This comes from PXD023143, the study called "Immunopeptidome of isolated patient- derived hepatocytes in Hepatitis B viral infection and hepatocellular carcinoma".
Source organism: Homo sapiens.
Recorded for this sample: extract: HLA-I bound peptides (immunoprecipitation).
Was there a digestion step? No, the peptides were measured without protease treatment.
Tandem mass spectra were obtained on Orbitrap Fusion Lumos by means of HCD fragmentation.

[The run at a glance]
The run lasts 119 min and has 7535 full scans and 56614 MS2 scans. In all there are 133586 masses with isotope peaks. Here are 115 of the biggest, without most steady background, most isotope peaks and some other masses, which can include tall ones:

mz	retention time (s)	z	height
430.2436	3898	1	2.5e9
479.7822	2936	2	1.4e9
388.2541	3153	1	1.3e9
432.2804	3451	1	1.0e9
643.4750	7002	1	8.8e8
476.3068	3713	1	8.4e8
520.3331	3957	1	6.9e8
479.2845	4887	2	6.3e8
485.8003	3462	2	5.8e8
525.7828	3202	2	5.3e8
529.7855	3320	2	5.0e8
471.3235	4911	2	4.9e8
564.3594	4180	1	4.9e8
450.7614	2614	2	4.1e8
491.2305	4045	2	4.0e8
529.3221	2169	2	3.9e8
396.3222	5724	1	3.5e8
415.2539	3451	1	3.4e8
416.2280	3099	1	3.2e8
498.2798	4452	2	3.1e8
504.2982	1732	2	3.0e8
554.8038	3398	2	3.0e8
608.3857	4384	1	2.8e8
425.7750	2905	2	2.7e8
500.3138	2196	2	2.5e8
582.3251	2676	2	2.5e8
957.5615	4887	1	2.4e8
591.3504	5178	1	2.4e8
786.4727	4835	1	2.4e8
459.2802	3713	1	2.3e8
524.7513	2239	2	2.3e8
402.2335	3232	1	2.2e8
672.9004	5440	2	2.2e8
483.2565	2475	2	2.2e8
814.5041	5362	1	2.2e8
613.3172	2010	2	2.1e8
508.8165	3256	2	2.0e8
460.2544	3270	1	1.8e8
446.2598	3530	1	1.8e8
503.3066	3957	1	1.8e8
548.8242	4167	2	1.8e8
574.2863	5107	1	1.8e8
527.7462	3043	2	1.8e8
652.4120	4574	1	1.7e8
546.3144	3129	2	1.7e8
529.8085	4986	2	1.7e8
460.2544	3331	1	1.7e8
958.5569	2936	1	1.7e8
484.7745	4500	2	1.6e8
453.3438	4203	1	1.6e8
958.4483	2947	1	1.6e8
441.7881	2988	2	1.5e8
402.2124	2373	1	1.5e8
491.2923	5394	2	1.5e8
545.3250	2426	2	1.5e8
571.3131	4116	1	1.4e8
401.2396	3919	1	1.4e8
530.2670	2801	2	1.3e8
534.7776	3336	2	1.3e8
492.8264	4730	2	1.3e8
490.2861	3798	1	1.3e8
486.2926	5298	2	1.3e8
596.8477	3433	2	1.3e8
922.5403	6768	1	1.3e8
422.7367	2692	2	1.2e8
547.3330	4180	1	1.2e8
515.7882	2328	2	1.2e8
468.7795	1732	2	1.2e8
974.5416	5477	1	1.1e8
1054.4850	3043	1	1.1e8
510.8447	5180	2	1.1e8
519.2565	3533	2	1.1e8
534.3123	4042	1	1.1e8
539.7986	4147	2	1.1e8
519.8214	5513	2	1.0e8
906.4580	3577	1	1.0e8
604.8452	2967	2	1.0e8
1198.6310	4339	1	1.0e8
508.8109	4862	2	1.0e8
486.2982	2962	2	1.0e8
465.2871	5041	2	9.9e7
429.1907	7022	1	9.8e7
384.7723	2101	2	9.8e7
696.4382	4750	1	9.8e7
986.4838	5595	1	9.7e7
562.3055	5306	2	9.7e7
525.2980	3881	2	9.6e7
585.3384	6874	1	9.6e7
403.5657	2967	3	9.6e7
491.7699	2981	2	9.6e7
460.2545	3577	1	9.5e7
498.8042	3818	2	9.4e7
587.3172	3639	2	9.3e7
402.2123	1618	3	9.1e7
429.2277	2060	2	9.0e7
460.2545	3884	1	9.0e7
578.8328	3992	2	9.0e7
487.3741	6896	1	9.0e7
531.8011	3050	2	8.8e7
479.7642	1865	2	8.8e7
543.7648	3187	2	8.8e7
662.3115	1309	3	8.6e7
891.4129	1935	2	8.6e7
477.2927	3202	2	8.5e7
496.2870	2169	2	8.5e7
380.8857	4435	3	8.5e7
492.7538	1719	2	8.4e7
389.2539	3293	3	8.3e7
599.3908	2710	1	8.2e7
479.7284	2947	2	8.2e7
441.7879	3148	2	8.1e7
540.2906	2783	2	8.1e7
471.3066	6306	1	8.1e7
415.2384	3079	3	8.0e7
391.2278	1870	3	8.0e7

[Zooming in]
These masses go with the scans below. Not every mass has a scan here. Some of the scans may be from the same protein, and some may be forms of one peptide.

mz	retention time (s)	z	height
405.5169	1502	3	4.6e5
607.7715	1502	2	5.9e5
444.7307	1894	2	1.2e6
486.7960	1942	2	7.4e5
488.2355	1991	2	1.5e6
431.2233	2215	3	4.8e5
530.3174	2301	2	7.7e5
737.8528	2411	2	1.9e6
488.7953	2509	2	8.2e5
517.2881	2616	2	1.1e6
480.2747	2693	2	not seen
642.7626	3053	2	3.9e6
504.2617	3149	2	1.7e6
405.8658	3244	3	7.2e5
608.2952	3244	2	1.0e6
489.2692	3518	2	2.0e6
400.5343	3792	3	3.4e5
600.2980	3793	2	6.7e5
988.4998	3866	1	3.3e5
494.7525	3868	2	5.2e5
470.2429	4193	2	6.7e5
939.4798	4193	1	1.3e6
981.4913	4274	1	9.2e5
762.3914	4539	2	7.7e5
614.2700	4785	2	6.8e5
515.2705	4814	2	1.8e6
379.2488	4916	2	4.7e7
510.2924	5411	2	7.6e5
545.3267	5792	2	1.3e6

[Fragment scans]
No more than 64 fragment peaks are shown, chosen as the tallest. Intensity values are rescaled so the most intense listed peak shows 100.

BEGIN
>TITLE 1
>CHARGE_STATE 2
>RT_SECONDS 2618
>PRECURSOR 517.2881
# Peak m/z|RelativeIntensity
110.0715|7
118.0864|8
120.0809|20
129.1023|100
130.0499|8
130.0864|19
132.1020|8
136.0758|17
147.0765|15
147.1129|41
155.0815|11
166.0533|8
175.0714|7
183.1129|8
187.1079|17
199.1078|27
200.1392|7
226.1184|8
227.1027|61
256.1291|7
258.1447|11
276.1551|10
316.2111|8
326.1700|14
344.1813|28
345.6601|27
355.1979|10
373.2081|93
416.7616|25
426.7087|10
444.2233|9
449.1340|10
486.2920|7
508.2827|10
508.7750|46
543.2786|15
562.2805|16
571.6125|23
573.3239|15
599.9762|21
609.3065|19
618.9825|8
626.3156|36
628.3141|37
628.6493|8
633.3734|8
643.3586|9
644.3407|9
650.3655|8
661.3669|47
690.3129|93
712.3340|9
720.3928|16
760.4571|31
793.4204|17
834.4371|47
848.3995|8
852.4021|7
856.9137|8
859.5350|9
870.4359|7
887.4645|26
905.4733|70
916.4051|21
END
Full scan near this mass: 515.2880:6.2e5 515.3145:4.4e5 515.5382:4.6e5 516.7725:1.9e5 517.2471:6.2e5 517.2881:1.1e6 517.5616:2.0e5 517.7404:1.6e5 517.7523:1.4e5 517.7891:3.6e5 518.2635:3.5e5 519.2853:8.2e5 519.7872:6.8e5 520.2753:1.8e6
Annotation:
m/z 147.1129: y1 +K
m/z 276.1551: y2 +E
m/z 373.2081: y3 +P
m/z 486.2920: y4 +L
m/z 573.3239: y5 +S
m/z 720.3928: y6 +F
m/z 834.4371: y7 +N
m/z 905.4733: y8 +A
m/z 200.1392: b2 +KA
m/z 661.3669: b6
m/z 887.4645: b8 +PE
m/z 129.1023: y1-H2O
m/z 130.0864: y1-NH3
m/z 258.1447: y2-H2O
m/z 355.1979: y3-H2O
m/z 183.1129: b2-NH3
m/z 444.2233: b4-NH3
m/z 643.3586: b6-H2O
m/z 644.3407: b6-NH3
m/z 870.4359: b8-NH3
m/z 633.3734: a6
m/z 508.2827: prec-H2O++
m/z 508.7750: prec-NH3++
m/z 120.0809: imm F
Proposed peptide: KANFSLPEK (0.99)

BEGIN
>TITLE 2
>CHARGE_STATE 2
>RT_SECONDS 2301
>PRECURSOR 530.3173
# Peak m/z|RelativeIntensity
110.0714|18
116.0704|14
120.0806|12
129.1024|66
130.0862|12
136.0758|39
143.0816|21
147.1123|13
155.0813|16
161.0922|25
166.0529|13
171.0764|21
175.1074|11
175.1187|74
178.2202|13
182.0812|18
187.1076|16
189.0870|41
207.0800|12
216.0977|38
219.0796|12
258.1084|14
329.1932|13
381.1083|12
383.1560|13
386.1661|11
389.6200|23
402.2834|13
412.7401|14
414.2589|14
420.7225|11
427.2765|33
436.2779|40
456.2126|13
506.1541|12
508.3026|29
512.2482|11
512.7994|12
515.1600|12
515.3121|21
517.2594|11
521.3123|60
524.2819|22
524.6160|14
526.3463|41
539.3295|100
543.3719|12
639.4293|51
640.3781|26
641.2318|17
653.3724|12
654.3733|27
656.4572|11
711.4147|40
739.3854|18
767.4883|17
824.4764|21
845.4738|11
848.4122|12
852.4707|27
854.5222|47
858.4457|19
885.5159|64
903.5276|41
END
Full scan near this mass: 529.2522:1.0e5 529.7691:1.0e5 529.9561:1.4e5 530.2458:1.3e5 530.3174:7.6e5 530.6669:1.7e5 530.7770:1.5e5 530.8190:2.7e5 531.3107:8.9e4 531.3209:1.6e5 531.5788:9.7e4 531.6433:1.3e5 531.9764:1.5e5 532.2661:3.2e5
Annotation:
m/z 175.1187: y1 +R
m/z 543.3719: y4 +VLR
m/z 656.4572: y5 +L
m/z 436.2779: y7++ +SQ
m/z 189.0870: b2 +ST
m/z 517.2594: b5 +SQL
m/z 885.5159: b8 +VLR
m/z 427.2765: y3-NH3
m/z 526.3463: y4-NH3
m/z 639.4293: y5-NH3
m/z 767.4883: y6-NH3
m/z 854.5222: y7-NH3
m/z 171.0764: b2-H2O
m/z 258.1084: b3-H2O
m/z 386.1661: b4-H2O
m/z 161.0922: a2
m/z 521.3123: prec-H2O++
Proposed peptide: STSQLVLRR (0.99)

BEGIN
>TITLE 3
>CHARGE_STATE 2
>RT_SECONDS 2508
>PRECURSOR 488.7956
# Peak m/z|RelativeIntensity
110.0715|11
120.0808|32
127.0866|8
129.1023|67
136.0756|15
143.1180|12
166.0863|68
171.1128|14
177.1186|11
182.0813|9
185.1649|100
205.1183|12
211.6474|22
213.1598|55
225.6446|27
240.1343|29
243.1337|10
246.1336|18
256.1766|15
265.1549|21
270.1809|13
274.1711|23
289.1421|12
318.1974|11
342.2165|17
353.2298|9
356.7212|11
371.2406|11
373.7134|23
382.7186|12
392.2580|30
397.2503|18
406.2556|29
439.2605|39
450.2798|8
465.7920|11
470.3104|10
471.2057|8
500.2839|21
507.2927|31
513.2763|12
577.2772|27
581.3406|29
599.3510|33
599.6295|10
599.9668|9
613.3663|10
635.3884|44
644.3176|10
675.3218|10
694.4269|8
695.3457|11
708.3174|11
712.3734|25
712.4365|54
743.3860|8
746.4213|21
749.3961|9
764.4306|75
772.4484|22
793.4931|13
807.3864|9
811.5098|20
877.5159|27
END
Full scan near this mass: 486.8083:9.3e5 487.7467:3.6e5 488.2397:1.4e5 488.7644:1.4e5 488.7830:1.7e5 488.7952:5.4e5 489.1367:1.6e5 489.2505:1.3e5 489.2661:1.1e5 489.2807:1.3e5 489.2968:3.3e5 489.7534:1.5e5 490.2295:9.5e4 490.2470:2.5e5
Annotation:
m/z 166.0863: y1 +F
m/z 265.1549: y2 +V
m/z 507.2927: y5 +GGK
m/z 635.3884: y6 +K
m/z 318.1974: y6++
m/z 764.4306: y7 +E
m/z 382.7186: y7++
m/z 877.5159: y8 +L
m/z 439.2605: y8++
m/z 213.1598: b2 +VL
m/z 712.4365: b7
m/z 356.7212: b7++
m/z 811.5098: b8 +V
m/z 406.2556: b8++
m/z 746.4213: y7-H2O
m/z 373.7134: y7-H2O++
m/z 694.4269: b7-H2O
m/z 793.4931: b8-H2O
m/z 397.2503: b8-H2O++
m/z 185.1649: a2
m/z 243.1337: internal LE
m/z 342.2165: internal GGKV
m/z 371.2406: internal KGGK
m/z 120.0808: imm F
Proposed peptide: VLEKGGKVF (0.99)

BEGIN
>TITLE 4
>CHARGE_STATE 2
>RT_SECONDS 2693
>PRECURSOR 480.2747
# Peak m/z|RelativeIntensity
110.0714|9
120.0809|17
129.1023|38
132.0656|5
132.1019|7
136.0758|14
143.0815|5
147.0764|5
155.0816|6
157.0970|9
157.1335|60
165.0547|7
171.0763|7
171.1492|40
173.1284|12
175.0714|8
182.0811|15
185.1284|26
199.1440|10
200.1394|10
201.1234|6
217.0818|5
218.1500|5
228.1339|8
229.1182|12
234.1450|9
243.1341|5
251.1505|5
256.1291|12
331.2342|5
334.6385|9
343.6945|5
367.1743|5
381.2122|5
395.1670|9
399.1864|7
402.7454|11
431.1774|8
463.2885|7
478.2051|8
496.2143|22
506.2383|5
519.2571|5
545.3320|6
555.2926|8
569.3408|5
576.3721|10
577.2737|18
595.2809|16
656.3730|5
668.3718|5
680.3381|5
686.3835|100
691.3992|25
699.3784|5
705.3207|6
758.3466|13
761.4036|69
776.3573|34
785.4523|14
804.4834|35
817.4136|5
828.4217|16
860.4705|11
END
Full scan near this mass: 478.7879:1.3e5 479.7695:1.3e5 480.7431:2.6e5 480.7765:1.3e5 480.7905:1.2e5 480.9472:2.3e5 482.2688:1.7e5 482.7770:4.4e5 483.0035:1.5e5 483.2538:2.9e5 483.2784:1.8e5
Annotation:
m/z 218.1500: y2 +AK
m/z 331.2342: y3 +I
m/z 545.3320: y5 +VD
m/z 761.4036: y7 +SE
m/z 860.4705: y8 +V
m/z 199.1440: b2 +VV
m/z 129.1023: y1-H2O
m/z 200.1394: y2-H2O
m/z 201.1234: y2-NH3
m/z 171.1492: a2
Proposed peptide: VVSEVDIAK (0.99)

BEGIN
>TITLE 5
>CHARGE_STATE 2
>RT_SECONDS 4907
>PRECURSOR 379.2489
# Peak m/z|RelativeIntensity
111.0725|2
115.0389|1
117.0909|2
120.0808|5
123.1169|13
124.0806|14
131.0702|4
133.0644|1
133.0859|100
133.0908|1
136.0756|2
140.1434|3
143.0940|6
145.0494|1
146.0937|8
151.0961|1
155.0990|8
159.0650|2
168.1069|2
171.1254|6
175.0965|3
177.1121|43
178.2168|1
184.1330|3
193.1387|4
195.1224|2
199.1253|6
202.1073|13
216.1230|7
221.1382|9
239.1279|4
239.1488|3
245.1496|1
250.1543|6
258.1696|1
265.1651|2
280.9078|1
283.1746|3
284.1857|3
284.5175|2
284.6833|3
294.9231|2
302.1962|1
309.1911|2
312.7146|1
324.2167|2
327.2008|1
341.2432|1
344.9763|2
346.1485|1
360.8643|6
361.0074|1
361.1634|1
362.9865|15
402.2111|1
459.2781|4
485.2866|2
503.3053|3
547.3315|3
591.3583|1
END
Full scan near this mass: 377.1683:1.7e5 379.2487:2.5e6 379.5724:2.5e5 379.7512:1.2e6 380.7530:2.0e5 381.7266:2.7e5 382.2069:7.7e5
Annotation: no ion series assigned
Proposed peptide: not identified

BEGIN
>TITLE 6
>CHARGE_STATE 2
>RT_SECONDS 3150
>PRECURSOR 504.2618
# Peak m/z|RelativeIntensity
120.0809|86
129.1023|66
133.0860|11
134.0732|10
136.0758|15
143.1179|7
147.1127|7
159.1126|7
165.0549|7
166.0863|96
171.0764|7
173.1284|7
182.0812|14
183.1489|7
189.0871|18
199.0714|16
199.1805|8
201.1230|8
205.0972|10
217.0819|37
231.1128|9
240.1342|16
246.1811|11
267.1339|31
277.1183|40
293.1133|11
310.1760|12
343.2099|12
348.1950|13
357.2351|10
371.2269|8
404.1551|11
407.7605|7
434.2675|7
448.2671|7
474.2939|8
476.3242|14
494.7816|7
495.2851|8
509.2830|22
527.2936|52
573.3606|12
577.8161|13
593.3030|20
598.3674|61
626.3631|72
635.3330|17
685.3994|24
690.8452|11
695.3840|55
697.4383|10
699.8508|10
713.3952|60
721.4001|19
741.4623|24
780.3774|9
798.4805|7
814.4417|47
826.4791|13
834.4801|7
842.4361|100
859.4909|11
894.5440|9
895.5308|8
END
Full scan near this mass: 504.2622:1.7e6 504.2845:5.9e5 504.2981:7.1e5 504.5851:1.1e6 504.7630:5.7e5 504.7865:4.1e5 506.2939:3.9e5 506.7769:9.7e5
Annotation:
m/z 166.0863: y1 +F
m/z 343.2099: b3 +RVS
m/z 527.2936: b5 +PS
m/z 626.3631: b6 +V
m/z 713.3952: b7 +S
m/z 842.4361: b8 +E
m/z 277.1183: y2-H2O
m/z 509.2830: b5-H2O
m/z 695.3840: b7-H2O
m/z 348.1950: b7-H2O++
m/z 598.3674: a6
m/z 685.3994: a7
m/z 814.4417: a8
m/z 189.0871: internal SE-CO
m/z 199.0714: internal SE-H2O
m/z 217.0819: internal SE
m/z 120.0809: imm F
Proposed peptide: RVSPSVSEF (0.98)

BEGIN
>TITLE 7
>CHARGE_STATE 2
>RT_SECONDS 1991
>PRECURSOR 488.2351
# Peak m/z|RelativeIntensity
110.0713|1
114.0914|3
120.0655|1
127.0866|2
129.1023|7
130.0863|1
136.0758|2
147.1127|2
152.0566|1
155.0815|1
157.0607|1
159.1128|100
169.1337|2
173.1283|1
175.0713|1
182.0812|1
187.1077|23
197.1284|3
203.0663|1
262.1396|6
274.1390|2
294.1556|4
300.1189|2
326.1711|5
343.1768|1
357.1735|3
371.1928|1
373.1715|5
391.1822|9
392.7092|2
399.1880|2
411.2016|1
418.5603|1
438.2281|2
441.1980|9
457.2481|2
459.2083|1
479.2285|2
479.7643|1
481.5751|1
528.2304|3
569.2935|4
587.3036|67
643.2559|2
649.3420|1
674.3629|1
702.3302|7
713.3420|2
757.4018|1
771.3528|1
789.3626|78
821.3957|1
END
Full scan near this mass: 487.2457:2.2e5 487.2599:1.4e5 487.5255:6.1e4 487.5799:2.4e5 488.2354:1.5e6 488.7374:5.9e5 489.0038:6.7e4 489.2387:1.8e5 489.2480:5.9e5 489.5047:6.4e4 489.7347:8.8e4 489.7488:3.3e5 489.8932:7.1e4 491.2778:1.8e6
Annotation:
m/z 147.1127: y1 +K
m/z 262.1396: y2 +D
m/z 391.1822: y3 +E
m/z 587.3036: y5 +PV
m/z 294.1556: y5++
m/z 702.3302: y6 +D
m/z 789.3626: y7 +S
m/z 187.1077: b2 +SV
m/z 274.1390: b3 +S
m/z 129.1023: y1-H2O
m/z 130.0863: y1-NH3
m/z 373.1715: y3-H2O
m/z 569.2935: y5-H2O
m/z 771.3528: y7-H2O
m/z 159.1128: a2
m/z 479.2285: prec-H2O++
m/z 169.1337: internal PV-CO
m/z 175.0713: internal SD-CO
m/z 197.1284: internal PV
m/z 203.0663: internal SD
m/z 300.1189: internal SDP
m/z 326.1711: internal PVE
m/z 399.1880: internal VSDP
m/z 441.1980: internal DPVE
Proposed peptide: SVSDPVEDK (0.99)

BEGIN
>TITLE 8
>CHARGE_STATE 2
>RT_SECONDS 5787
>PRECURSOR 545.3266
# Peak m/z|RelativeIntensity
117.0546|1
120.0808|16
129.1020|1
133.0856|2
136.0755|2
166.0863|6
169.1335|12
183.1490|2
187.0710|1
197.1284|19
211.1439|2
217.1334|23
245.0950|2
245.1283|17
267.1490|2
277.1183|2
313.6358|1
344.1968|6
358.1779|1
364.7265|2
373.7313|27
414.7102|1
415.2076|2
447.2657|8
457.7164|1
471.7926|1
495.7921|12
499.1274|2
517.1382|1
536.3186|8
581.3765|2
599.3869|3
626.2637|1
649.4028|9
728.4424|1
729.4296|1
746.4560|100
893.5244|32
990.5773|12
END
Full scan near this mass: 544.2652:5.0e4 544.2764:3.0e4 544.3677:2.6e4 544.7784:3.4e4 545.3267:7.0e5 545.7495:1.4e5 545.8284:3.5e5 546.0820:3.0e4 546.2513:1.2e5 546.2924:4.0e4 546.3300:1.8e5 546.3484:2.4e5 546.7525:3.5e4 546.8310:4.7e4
Annotation:
m/z 166.0863: y1 +F
m/z 536.3186: y4 +TLR
m/z 649.4028: y5 +L
m/z 746.4560: y6 +P
m/z 373.7313: y6++
m/z 893.5244: y7 +F
m/z 447.2657: y7++
m/z 990.5773: y8 +P
m/z 495.7921: y8++
m/z 197.1284: b2 +VP
m/z 344.1968: b3 +F
m/z 728.4424: y6-H2O
m/z 729.4296: y6-NH3
m/z 364.7265: y6-H2O++
m/z 169.1335: a2
m/z 183.1490: internal PL-CO
m/z 211.1439: internal PL
m/z 217.1334: internal PF-CO
m/z 245.1283: internal PF
m/z 581.3765: internal PLTLR
m/z 120.0808: imm F
Proposed peptide: VPFPLTLRF (0.99)

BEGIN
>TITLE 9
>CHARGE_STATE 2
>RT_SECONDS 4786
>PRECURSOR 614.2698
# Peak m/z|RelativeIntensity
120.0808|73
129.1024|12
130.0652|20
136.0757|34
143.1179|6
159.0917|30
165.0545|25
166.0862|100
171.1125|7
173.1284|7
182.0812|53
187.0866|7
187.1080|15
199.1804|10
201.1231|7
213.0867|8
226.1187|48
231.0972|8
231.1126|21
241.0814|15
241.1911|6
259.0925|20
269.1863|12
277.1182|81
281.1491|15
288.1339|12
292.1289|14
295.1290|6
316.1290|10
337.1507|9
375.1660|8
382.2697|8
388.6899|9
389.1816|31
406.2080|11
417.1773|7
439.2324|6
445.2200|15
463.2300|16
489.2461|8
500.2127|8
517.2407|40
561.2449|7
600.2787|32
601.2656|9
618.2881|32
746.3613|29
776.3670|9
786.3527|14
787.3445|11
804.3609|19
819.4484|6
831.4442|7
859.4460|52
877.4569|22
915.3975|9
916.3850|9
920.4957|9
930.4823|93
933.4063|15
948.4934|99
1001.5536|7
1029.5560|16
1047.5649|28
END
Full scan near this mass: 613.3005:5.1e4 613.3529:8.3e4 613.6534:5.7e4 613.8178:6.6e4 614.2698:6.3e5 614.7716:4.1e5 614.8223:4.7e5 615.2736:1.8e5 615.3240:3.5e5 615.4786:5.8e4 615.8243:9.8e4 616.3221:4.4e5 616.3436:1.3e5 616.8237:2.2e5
Annotation:
m/z 166.0862: y1 +F
m/z 295.1290: y2 +E
m/z 226.1187: b2 +PQ
m/z 389.1816: b3 +Y
m/z 517.2407: b4 +Q
m/z 618.2881: b5 +T
m/z 804.3609: b6 +W
m/z 933.4063: b7 +E
m/z 277.1182: y2-H2O
m/z 500.2127: b4-NH3
m/z 600.2787: b5-H2O
m/z 601.2656: b5-NH3
m/z 786.3527: b6-H2O
m/z 787.3445: b6-NH3
m/z 915.3975: b7-H2O
m/z 916.3850: b7-NH3
m/z 489.2461: a4
m/z 776.3670: a6
m/z 231.0972: internal EE-CO
m/z 241.0814: internal EE-H2O
m/z 259.0925: internal EE
m/z 288.1339: internal TW
m/z 292.1289: internal QY
m/z 316.1290: internal WE
m/z 417.1773: internal TWE
m/z 120.0808: imm F
m/z 136.0757: imm Y
m/z 159.0917: imm W
Proposed peptide: PQYQTWEEF (0.99)

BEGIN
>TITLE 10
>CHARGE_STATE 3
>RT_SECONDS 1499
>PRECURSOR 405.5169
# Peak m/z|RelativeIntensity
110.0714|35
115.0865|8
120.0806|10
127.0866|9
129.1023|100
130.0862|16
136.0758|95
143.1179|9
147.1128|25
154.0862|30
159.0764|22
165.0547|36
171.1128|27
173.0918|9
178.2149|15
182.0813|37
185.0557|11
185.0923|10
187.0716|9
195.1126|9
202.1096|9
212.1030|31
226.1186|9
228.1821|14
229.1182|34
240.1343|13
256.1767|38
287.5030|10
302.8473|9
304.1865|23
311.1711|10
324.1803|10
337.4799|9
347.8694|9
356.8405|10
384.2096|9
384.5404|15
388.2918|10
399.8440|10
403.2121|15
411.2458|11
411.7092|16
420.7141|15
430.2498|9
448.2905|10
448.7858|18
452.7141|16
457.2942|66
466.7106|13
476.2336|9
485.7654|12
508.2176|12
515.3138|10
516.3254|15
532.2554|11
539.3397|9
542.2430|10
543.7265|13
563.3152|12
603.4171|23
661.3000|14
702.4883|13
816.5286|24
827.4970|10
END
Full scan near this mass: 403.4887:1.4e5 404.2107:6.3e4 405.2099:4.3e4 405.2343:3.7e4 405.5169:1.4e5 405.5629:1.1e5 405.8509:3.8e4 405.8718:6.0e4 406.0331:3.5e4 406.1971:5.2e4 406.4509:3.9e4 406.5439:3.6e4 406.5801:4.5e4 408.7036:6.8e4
Annotation:
m/z 182.0813: y1 +Y
m/z 256.1767: b2 +RV
m/z 403.2121: b3 +M[Oxidation]
m/z 202.1096: b3++
m/z 532.2554: b4 +E
m/z 661.3000: b5 +E
m/z 452.7141: b7++ +KD
m/z 120.0806: b2-NH3++
m/z 228.1821: a2
m/z 399.8440: prec-NH3+++
m/z 136.0758: imm Y
Proposed peptide: RVM[Oxidation]EEKDEY (0.99)

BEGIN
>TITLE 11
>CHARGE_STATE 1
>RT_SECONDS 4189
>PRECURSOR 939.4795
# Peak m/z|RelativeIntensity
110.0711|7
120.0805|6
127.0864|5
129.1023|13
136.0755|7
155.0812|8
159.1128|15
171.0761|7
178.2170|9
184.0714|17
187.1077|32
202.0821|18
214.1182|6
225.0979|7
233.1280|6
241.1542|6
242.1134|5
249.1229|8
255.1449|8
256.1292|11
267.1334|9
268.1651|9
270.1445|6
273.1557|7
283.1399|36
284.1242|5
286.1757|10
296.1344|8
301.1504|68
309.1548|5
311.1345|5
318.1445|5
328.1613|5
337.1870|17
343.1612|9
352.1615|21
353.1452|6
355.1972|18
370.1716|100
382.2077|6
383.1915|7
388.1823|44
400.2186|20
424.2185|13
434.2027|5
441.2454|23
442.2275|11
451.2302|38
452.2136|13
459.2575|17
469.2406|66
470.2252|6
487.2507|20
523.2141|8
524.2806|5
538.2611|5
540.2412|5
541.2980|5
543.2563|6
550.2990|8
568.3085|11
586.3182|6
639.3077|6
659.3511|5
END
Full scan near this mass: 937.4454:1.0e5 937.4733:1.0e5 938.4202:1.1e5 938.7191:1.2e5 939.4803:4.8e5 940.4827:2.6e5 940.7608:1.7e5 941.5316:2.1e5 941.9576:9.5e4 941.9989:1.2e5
Annotation:
m/z 267.1334: y2 +TF
m/z 187.1077: b2 +SV
m/z 301.1504: b3 +N
m/z 388.1823: b4 +S
m/z 487.2507: b5 +V
m/z 586.3182: b6 +V
m/z 249.1229: y2-H2O
m/z 370.1716: b4-H2O
m/z 469.2406: b5-H2O
m/z 470.2252: b5-NH3
m/z 568.3085: b6-H2O
m/z 159.1128: a2
m/z 273.1557: a3
m/z 459.2575: a5
m/z 184.0714: internal NS-H2O
m/z 202.0821: internal NS
m/z 214.1182: internal VN
m/z 268.1651: internal SVV-H2O
m/z 286.1757: internal SVV
m/z 400.2186: internal VNSV
m/z 120.0805: imm F
Proposed peptide: SVNSVVSTF (0.99)

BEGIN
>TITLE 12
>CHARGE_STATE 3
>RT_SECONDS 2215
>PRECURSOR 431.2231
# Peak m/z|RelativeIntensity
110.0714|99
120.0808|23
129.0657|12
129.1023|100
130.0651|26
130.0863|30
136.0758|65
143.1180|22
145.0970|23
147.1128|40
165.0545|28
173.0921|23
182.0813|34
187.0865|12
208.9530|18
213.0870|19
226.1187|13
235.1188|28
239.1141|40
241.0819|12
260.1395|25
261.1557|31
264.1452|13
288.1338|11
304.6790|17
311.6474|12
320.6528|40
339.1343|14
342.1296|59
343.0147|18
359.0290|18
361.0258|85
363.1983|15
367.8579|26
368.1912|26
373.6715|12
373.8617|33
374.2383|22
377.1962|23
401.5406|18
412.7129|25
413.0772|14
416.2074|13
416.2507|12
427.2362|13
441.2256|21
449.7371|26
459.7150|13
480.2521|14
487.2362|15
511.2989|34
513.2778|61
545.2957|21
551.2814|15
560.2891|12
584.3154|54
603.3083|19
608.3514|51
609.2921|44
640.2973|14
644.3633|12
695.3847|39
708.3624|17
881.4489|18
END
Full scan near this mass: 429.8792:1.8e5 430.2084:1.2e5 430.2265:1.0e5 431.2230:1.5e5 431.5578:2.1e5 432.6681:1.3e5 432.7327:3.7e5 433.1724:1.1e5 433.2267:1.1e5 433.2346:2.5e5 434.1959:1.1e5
Annotation:
m/z 147.1128: y1 +K
m/z 261.1557: y2 +N
m/z 374.2383: y3 +L
m/z 511.2989: y4 +H
m/z 608.3514: y5 +P
m/z 304.6790: y5++
m/z 695.3847: y6 +S
m/z 560.2891: y9++ +HTW
m/z 373.8617: y9+++
m/z 173.0921: b2 +AT
m/z 459.7150: b8++
m/z 129.1023: y1-H2O
m/z 130.0863: y1-NH3
m/z 551.2814: y9-H2O++
m/z 145.0970: a2
m/z 110.0714: imm H
Proposed peptide: ATHTWSPHLNK (0.99)

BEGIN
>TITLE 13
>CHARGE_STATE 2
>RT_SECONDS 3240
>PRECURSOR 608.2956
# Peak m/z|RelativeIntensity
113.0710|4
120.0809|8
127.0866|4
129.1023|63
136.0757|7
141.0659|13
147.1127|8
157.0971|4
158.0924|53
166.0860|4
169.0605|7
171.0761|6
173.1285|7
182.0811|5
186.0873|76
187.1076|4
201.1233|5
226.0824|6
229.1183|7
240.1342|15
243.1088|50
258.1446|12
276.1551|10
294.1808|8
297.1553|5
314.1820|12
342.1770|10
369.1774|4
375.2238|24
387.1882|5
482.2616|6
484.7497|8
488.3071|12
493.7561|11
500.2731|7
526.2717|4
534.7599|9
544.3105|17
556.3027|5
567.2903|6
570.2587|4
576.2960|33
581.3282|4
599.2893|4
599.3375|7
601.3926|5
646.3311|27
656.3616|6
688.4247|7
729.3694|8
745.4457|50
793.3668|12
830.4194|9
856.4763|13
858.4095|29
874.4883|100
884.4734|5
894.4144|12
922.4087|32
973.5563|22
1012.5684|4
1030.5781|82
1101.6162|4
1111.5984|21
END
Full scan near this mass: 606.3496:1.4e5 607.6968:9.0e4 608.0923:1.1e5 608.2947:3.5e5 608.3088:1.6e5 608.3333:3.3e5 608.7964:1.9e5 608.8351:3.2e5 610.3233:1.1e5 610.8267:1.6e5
Annotation:
m/z 166.0860: y1 +F
m/z 294.1808: y2 +K
m/z 570.2587: y4 +M[Oxidation]E
m/z 646.3311: b6
m/z 793.3668: b7 +M[Oxidation]
m/z 922.4087: b8 +E
m/z 729.3694: b7-CH4SO
m/z 858.4095: b8-CH4SO
m/z 894.4144: a8
m/z 576.2960: prec-CH4SO++
m/z 599.2893: prec-H2O++
m/z 120.0809: imm F
Proposed peptide: RLFGGDM[Oxidation]EKF (0.90)
Probably co-isolated: NAGVEGSLIVEK/2 at m/z 608.33, with y1 147.1127, b2 186.0873, b3 243.1088, y2 276.1551, b4 342.1770, y3 375.2238, y4 488.3071, y5 601.3926, y6 688.4247, y7 745.4457, y8 874.4883, y9 973.5563, y10 1030.5781, y11 1101.6162

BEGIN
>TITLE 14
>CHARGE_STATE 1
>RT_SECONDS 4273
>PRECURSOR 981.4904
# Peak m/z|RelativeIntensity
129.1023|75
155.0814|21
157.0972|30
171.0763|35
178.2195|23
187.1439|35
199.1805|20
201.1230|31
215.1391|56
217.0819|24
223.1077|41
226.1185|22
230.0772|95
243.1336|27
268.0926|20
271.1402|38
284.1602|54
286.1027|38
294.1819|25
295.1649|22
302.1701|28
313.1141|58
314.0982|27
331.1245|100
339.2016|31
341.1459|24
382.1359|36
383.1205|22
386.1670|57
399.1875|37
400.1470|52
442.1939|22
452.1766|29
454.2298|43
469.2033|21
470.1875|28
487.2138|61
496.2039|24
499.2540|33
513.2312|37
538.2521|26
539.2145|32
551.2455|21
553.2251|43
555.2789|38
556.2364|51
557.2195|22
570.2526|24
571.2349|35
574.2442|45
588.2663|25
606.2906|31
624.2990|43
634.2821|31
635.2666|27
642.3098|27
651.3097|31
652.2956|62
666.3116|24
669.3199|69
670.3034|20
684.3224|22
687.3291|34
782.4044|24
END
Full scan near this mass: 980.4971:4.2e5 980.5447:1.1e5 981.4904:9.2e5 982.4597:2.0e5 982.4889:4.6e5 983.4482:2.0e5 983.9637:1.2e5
Annotation:
m/z 295.1649: y2 +LY
m/z 157.0972: b2 +GV
m/z 271.1402: b3 +N
m/z 386.1670: b4 +D
m/z 487.2138: b5 +T
m/z 574.2442: b6 +S
m/z 687.3291: b7 +L
m/z 469.2033: b5-H2O
m/z 470.1875: b5-NH3
m/z 556.2364: b6-H2O
m/z 557.2195: b6-NH3
m/z 669.3199: b7-H2O
m/z 670.3034: b7-NH3
m/z 782.4044: b8-H2O
m/z 129.1023: a2
m/z 284.1602: internal TSL-H2O
m/z 302.1701: internal TSL
m/z 313.1141: internal NDT-H2O
m/z 331.1245: internal NDT
Proposed peptide: GVNDTSLLY (0.99)

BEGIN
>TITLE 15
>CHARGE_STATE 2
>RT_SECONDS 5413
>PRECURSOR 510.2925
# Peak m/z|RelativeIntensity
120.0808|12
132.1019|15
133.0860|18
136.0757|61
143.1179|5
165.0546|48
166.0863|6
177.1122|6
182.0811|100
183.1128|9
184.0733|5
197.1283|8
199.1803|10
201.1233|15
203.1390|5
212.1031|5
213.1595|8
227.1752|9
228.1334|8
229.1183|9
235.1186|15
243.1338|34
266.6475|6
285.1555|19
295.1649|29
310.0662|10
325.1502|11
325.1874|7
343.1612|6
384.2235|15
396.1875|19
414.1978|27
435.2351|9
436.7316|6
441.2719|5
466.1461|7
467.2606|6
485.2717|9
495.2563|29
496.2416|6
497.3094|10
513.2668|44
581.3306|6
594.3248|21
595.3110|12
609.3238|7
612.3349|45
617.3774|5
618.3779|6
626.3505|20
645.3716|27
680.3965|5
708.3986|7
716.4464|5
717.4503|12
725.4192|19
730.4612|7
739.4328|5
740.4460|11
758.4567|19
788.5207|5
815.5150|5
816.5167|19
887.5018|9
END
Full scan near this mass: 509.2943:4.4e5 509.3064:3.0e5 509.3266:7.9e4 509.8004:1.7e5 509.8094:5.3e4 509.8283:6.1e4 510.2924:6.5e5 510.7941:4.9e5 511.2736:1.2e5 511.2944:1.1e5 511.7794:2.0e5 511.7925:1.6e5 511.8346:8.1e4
Annotation:
m/z 182.0811: y1 +Y
m/z 295.1649: y2 +L
m/z 229.1183: b2 +EV
m/z 343.1612: b3 +N
m/z 414.1978: b4 +A
m/z 513.2668: b5 +V
m/z 612.3349: b6 +V
m/z 725.4192: b7 +L
m/z 325.1502: b3-H2O
m/z 396.1875: b4-H2O
m/z 495.2563: b5-H2O
m/z 496.2416: b5-NH3
m/z 594.3248: b6-H2O
m/z 595.3110: b6-NH3
m/z 708.3986: b7-NH3
m/z 201.1233: a2
m/z 485.2717: a5
m/z 199.1803: internal LL-CO
m/z 213.1595: internal VL
m/z 227.1752: internal LL
m/z 285.1555: internal VNA
m/z 384.2235: internal VNAV
m/z 136.0757: imm Y
Proposed peptide: EVNAVVLLY (0.65) / QVADVVLIY (0.30)

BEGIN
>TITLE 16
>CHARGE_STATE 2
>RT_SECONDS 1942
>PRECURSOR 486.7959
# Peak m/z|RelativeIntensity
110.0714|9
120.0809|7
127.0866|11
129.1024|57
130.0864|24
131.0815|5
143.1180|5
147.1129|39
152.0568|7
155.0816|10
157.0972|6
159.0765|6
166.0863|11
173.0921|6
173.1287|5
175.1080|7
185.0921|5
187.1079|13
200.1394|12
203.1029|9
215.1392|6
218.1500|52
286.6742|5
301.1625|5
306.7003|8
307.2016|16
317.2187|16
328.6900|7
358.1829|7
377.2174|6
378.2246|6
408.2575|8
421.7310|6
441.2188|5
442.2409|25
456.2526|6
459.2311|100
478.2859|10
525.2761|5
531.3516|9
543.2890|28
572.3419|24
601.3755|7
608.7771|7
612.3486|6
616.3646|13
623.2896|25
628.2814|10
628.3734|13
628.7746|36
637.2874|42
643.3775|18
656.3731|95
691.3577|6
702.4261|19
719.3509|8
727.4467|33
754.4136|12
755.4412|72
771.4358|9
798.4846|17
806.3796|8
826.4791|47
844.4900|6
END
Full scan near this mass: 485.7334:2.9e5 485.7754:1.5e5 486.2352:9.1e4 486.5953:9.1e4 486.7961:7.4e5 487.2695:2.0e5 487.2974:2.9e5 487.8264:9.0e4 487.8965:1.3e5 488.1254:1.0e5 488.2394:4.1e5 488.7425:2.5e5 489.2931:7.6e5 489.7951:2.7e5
Annotation:
m/z 147.1129: y1 +K
m/z 218.1500: y2 +A
m/z 317.2187: y3 +V
m/z 531.3516: y5 +TI
m/z 442.2409: b4
m/z 543.2890: b5 +T
m/z 656.3731: b6 +I
m/z 328.6900: b6++
m/z 755.4412: b7 +V
m/z 378.2246: b7++
m/z 826.4791: b8 +A
m/z 129.1024: y1-H2O
m/z 130.0864: y1-NH3
m/z 200.1394: y2-H2O
m/z 628.3734: y6-H2O
m/z 525.2761: b5-H2O
m/z 727.4467: a7
m/z 798.4846: a8
m/z 478.2859: prec-NH3++
m/z 215.1392: internal TI
Proposed peptide: RVADTIVAK (0.99)

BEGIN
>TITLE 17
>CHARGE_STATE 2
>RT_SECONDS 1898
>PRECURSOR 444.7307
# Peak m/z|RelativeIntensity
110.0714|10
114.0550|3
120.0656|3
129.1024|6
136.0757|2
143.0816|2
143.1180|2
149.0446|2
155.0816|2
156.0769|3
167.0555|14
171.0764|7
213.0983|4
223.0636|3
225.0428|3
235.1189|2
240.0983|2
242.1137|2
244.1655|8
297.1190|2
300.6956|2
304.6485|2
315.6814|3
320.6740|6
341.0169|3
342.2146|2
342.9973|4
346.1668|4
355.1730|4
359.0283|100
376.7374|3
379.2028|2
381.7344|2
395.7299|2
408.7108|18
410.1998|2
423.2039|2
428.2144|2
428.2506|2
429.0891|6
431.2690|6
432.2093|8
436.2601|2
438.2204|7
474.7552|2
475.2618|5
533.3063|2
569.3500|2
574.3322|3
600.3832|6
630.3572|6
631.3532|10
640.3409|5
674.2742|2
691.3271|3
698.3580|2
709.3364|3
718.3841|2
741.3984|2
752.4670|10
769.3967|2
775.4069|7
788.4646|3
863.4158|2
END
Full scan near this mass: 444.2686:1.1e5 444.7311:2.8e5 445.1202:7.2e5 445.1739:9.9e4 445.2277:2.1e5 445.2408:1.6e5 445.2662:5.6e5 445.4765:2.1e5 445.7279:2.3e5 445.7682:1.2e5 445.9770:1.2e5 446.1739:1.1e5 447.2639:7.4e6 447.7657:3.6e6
Annotation:
m/z 120.0656: y1 +T
m/z 475.2618: y4 +RQA
m/z 574.3322: y5 +V
m/z 631.3532: y6 +G
m/z 718.3841: y7 +S
m/z 775.4069: y8 +G
m/z 114.0550: b1 +[Acetyl]-A
m/z 171.0764: b2 +G
m/z 698.3580: b7
m/z 769.3967: b8 +A
m/z 379.2028: y8-H2O++
m/z 240.0983: b3-H2O
m/z 297.1190: b4-H2O
m/z 143.0816: a2
m/z 741.3984: a8
Proposed peptide: [Acetyl]-AGSGVRQAT (0.90)

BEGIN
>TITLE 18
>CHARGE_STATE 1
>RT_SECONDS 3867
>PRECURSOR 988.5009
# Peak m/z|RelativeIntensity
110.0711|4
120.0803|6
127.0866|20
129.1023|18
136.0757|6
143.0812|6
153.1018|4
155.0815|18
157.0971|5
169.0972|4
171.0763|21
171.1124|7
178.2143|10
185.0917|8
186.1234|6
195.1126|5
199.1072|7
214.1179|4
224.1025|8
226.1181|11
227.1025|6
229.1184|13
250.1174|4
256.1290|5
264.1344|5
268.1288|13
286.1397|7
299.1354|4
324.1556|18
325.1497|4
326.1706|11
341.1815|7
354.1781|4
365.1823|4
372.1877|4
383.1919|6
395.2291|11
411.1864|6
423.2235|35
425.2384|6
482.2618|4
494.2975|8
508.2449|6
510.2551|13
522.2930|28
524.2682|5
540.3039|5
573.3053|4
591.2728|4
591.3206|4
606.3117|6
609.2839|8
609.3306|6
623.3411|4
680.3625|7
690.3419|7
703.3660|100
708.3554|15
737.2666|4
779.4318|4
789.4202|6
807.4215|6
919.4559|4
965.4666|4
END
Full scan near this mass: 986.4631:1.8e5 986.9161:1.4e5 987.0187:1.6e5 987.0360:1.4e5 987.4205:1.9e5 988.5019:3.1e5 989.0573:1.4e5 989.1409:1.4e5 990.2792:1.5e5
Annotation:
m/z 606.3117: y5
m/z 703.3660: y6 +P
m/z 199.1072: b2 +TP
m/z 286.1397: b3 +S
m/z 383.1919: b4 +P
m/z 609.2839: b6 +PE
m/z 708.3554: b7 +V
m/z 807.4215: b8 +V
m/z 365.1823: b4-H2O
m/z 591.2728: b6-H2O
m/z 690.3419: b7-H2O
m/z 789.4202: b8-H2O
m/z 171.1124: a2
m/z 680.3625: a7
m/z 779.4318: a8
m/z 324.1556: internal PPE
m/z 326.1706: internal PEV
m/z 411.1864: internal SPPE
m/z 423.2235: internal PPEV
m/z 425.2384: internal PEVV
m/z 522.2930: internal PPEVV
m/z 136.0757: imm Y
Proposed peptide: TPSPPEVVY (0.99)

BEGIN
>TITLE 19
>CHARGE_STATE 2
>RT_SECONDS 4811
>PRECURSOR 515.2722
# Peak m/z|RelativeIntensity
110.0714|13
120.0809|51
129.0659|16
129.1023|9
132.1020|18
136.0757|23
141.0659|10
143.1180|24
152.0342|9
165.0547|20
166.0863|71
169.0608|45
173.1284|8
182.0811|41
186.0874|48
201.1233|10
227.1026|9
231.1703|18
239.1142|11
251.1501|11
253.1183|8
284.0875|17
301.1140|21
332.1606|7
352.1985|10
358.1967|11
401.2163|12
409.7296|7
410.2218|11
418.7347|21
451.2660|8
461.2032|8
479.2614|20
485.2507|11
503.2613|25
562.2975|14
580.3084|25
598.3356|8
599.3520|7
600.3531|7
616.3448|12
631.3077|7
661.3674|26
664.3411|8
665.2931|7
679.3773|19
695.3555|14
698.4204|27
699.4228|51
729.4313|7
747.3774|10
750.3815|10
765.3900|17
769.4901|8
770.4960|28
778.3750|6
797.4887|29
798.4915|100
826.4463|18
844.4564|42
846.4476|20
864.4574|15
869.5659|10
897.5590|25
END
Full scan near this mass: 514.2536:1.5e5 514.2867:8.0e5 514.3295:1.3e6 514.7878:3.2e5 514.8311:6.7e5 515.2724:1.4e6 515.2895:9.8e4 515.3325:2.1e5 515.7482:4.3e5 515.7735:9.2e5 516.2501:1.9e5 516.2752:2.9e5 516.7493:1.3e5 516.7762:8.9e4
Annotation:
m/z 166.0863: y1 +F
m/z 503.2613: y4 +HTV
m/z 616.3448: y5 +L
m/z 729.4313: y6 +L
m/z 844.4564: y7 +D
m/z 186.0874: b2 +GQ
m/z 301.1140: b3 +D
m/z 664.3411: b6 +LLH
m/z 765.3900: b7 +T
m/z 864.4574: b8 +V
m/z 485.2507: y4-H2O
m/z 598.3356: y5-H2O
m/z 826.4463: y7-H2O
m/z 169.0608: b2-NH3
m/z 284.0875: b3-NH3
m/z 747.3774: b7-H2O
m/z 846.4476: b8-H2O
m/z 352.1985: internal LHT
m/z 451.2660: internal LHTV
m/z 479.2614: internal DLLH
m/z 110.0714: imm H
m/z 120.0809: imm F
Proposed peptide: GQDLLHTVF (0.99)

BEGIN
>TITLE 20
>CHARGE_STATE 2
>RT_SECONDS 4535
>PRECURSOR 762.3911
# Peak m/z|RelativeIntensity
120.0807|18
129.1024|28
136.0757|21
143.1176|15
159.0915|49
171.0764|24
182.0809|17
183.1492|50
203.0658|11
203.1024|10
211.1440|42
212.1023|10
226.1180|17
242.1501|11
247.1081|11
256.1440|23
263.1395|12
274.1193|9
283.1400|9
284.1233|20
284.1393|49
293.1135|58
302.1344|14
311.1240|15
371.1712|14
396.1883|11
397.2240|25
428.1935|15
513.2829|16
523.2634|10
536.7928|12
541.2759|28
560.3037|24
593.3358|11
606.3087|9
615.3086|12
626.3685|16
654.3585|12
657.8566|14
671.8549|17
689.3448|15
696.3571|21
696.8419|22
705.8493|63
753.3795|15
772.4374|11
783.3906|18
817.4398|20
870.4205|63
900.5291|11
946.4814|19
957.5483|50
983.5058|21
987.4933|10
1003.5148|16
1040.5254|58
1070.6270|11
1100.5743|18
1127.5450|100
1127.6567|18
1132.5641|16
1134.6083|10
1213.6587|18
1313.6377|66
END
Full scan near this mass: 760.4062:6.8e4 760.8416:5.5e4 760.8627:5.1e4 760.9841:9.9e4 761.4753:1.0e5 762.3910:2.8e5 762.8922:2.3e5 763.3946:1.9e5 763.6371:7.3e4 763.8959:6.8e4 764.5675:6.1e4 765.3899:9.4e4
Annotation:
m/z 182.0809: y1 +Y
m/z 311.1240: y2 +E
m/z 696.3571: y6
m/z 783.3906: y7 +S
m/z 870.4205: y8 +S
m/z 983.5058: y9 +I
m/z 1040.5254: y10 +G
m/z 1313.6377: y12 +WS
m/z 705.8493: y13++ +P
m/z 211.1440: b2 +LP
m/z 397.2240: b3 +W
m/z 541.2759: b5 +SG
m/z 654.3585: b6 +I
m/z 1100.5743: b11
m/z 1213.6587: b12 +I
m/z 671.8549: b13++ +E
m/z 293.1135: y2-H2O
m/z 696.8419: y13-H2O++
m/z 523.2634: b5-H2O
m/z 183.1492: a2
m/z 513.2829: a5
m/z 626.3685: a6
m/z 753.3795: prec-H2O++
m/z 256.1440: internal PW-CO
m/z 274.1193: internal WS
m/z 284.1393: internal PW
m/z 371.1712: internal PWS
m/z 428.1935: internal PWSG
m/z 136.0757: imm Y
m/z 159.0915: imm W
Proposed peptide: LPWSGISSKSGIEY (0.99)

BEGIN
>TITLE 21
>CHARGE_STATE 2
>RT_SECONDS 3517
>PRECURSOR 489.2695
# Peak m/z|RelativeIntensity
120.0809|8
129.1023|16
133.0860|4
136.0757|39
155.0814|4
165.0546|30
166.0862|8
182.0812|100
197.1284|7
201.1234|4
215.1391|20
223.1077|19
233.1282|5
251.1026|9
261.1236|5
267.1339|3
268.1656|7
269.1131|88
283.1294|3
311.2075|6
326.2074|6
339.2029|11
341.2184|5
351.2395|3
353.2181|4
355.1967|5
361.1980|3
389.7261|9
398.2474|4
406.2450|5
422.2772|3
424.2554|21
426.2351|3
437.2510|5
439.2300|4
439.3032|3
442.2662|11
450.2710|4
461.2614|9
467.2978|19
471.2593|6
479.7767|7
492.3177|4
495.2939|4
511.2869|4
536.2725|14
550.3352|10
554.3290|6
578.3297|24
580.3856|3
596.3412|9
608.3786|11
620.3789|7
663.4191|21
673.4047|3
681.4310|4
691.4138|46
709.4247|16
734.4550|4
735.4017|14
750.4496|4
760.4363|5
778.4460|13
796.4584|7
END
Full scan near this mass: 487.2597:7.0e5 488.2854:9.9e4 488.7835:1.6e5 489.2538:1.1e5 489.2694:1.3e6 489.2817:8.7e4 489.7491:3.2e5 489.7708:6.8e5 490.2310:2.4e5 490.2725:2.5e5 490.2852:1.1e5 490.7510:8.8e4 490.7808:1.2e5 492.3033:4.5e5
Annotation:
m/z 182.0812: y1 +Y
m/z 269.1131: y2 +S
m/z 536.2725: y5 +PGI
m/z 735.4017: y7 +KA
m/z 442.2662: b4
m/z 596.3412: b6 +PG
m/z 709.4247: b7 +I
m/z 796.4584: b8 +S
m/z 251.1026: y2-H2O
m/z 353.2181: b3-H2O
m/z 424.2554: b4-H2O
m/z 578.3297: b6-H2O
m/z 691.4138: b7-H2O
m/z 778.4460: b8-H2O
m/z 389.7261: b8-H2O++
m/z 215.1391: a2
m/z 681.4310: a7
m/z 155.0814: internal PG
m/z 201.1234: internal IS
m/z 268.1656: internal PGI
m/z 339.2029: internal APGI
m/z 355.1967: internal PGIS
m/z 136.0757: imm Y
Proposed peptide: ELKAPGISY (0.99)

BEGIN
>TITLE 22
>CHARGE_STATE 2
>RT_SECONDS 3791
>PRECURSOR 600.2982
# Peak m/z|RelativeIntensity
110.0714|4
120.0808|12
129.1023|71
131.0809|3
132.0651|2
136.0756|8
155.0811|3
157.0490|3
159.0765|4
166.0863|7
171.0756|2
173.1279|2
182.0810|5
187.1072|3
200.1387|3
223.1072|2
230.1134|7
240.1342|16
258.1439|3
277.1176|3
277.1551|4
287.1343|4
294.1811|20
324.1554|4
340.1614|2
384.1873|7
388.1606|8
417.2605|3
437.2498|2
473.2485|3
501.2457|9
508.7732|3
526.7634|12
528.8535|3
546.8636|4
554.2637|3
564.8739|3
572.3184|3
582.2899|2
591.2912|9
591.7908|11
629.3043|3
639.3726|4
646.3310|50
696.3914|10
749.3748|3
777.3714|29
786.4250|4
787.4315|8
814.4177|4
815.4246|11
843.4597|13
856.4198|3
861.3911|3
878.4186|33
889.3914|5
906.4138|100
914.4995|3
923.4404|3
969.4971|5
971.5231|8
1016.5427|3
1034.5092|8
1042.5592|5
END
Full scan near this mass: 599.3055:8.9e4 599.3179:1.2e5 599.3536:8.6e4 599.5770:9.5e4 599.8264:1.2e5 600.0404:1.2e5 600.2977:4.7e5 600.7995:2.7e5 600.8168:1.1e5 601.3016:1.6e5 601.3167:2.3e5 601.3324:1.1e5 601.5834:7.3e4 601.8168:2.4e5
Against scan 13, this peptide measures about 15.99 Da lighter. Recurring here: that scan's b6, y1 and y2. Shifted by that mass: scan 13's b7 to 777.3714, b8 to 906.4138, y4 to 554.2637.
Annotation:
m/z 166.0863: y1 +F
m/z 294.1811: y2 +K
m/z 554.2637: y4 +ME
m/z 417.2605: b3 +RLF
m/z 646.3310: b6 +GGD
m/z 777.3714: b7 +M
m/z 906.4138: b8 +E
m/z 1034.5092: b9 +K
m/z 277.1551: y2-NH3
m/z 629.3043: b6-NH3
m/z 889.3914: b8-NH3
m/z 749.3748: a7
m/z 878.4186: a8
m/z 591.2912: prec-H2O++
m/z 240.1342: internal EK-H2O
m/z 258.1439: internal EK
m/z 120.0808: imm F
m/z 591.7908: prec-H2O++ iso1
Proposed peptide: RLFGGDMEKF (0.99)

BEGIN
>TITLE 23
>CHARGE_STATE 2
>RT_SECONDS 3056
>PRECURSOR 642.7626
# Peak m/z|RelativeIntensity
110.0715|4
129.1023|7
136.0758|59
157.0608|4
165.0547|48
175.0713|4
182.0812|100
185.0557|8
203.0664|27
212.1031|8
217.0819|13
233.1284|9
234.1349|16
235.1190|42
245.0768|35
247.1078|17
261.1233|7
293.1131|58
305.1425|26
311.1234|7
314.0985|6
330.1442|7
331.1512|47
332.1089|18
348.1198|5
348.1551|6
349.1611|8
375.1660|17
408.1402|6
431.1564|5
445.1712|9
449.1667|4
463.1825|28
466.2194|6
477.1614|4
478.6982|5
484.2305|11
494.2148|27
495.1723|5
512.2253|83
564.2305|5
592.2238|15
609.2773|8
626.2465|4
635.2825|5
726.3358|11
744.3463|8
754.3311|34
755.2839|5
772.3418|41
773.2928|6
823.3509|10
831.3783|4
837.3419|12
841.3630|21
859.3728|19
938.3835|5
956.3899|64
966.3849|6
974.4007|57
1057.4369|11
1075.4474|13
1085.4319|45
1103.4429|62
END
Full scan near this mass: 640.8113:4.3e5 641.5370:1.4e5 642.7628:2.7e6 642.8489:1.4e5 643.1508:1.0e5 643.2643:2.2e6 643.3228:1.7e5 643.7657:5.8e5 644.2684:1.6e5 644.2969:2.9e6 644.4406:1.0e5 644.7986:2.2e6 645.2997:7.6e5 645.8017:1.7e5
Annotation:
m/z 182.0812: y1 +Y
m/z 311.1234: y2 +E
m/z 773.2928: y6
m/z 235.1190: b2 +HP
m/z 349.1611: b3 +N
m/z 512.2253: b4 +Y
m/z 609.2773: b5 +P
m/z 305.1425: b5++
m/z 772.3418: b6 +Y
m/z 859.3728: b7 +S
m/z 974.4007: b8 +D
m/z 1103.4429: b9 +E
m/z 293.1131: y2-H2O
m/z 408.1402: y3-H2O
m/z 495.1723: y4-H2O
m/z 755.2839: y6-H2O
m/z 331.1512: b3-H2O
m/z 494.2148: b4-H2O
m/z 754.3311: b6-H2O
m/z 841.3630: b7-H2O
m/z 956.3899: b8-H2O
m/z 478.6982: b8-H2O++
m/z 1085.4319: b9-H2O
m/z 484.2305: a4
m/z 744.3463: a6
m/z 831.3783: a7
m/z 1075.4474: a9
m/z 175.0713: internal SD-CO
m/z 185.0557: internal SD-H2O
m/z 203.0664: internal SD
m/z 212.1031: internal PN
m/z 217.0819: internal DE-CO
m/z 233.1284: internal YP-CO
m/z 245.0768: internal DE
m/z 261.1233: internal YP
m/z 314.0985: internal SDE-H2O
m/z 330.1442: internal PYS-H2O
m/z 332.1089: internal SDE
m/z 348.1551: internal PYS
m/z 375.1660: internal PNY
m/z 463.1825: internal PYSD
m/z 592.2238: internal PYSDE
m/z 635.2825: internal PNYPY
m/z 110.0715: imm H
m/z 136.0758: imm Y
Proposed peptide: HPNYPYSDEY (0.99)

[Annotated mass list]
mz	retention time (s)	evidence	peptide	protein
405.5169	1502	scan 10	RVM[Oxidation]EEKDEY	BOD1L1
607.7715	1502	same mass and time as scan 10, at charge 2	RVM[Oxidation]EEKDEY	BOD1L1
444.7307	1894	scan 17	[Acetyl]-AGSGVRQAT	NDUFA6
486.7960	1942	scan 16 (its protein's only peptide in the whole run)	RVADTIVAK	DYNC2H1 (rests on one peptide)
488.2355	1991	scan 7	SVSDPVEDK	BOD1L1
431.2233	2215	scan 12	ATHTWSPHLNK	BOD1L1
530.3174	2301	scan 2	STSQLVLRR	PIK3R5
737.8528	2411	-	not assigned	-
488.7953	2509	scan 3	VLEKGGKVF	PARP1
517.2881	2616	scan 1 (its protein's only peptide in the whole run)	KANFSLPEK	HNRNPUL2 (rests on one peptide)
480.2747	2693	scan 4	VVSEVDIAK	MX1
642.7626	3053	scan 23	HPNYPYSDEY	AKR1C3
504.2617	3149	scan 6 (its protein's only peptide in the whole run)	RVSPSVSEF	ENG (rests on one peptide)
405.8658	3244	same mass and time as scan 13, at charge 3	RLFGGDM[Oxidation]EKF	ARHGAP4
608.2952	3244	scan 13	RLFGGDM[Oxidation]EKF	ARHGAP4
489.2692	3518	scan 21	ELKAPGISY	PIK3R5
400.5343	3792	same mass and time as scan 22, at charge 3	RLFGGDMEKF	ARHGAP4
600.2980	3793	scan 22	RLFGGDMEKF	ARHGAP4
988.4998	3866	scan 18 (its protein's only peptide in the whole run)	TPSPPEVVY	BATF (rests on one peptide)
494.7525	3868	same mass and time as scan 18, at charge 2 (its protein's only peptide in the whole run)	TPSPPEVVY	BATF (rests on one peptide)
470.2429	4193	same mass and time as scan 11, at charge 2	SVNSVVSTF	WDR1
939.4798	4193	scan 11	SVNSVVSTF	WDR1
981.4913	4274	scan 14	GVNDTSLLY	PARP1
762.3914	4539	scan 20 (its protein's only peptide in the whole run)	LPWSGISSKSGIEY	NAA60 (rests on one peptide)
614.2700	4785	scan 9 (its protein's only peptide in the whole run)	PQYQTWEEF	SRP9 (rests on one peptide)
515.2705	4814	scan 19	GQDLLHTVF	NAMPT
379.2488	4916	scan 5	likely a PEG-type polymer or detergent, in a series with steps of C2H4O	-
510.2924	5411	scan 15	EVNAVVLLY (uncertain)	ABL1, if the peptide is right
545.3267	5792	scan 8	VPFPLTLRF	EMC3

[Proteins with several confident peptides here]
- Scans 2 and 21: 2 peptides of Phosphoinositide 3-kinase regulatory subunit 5 (PIK3R5, Q8WYR1). These scans cover residues 133-141 and 430-438 of its 880 residues.
- Scans 3 and 14: 2 peptides of Poly [ADP-ribose] polymerase 1 (PARP1, P09874). These scans cover residues 545-553 and 978-986 of its 1014 residues.
- Scans 7, 10 and 12: 3 peptides of Biorientation of chromosomes in cell division protein 1-like 1 (BOD1L1, Q8NFC6). These scans cover residues 100-110, 2834-2842 and 2973-2981 of its 3051 residues.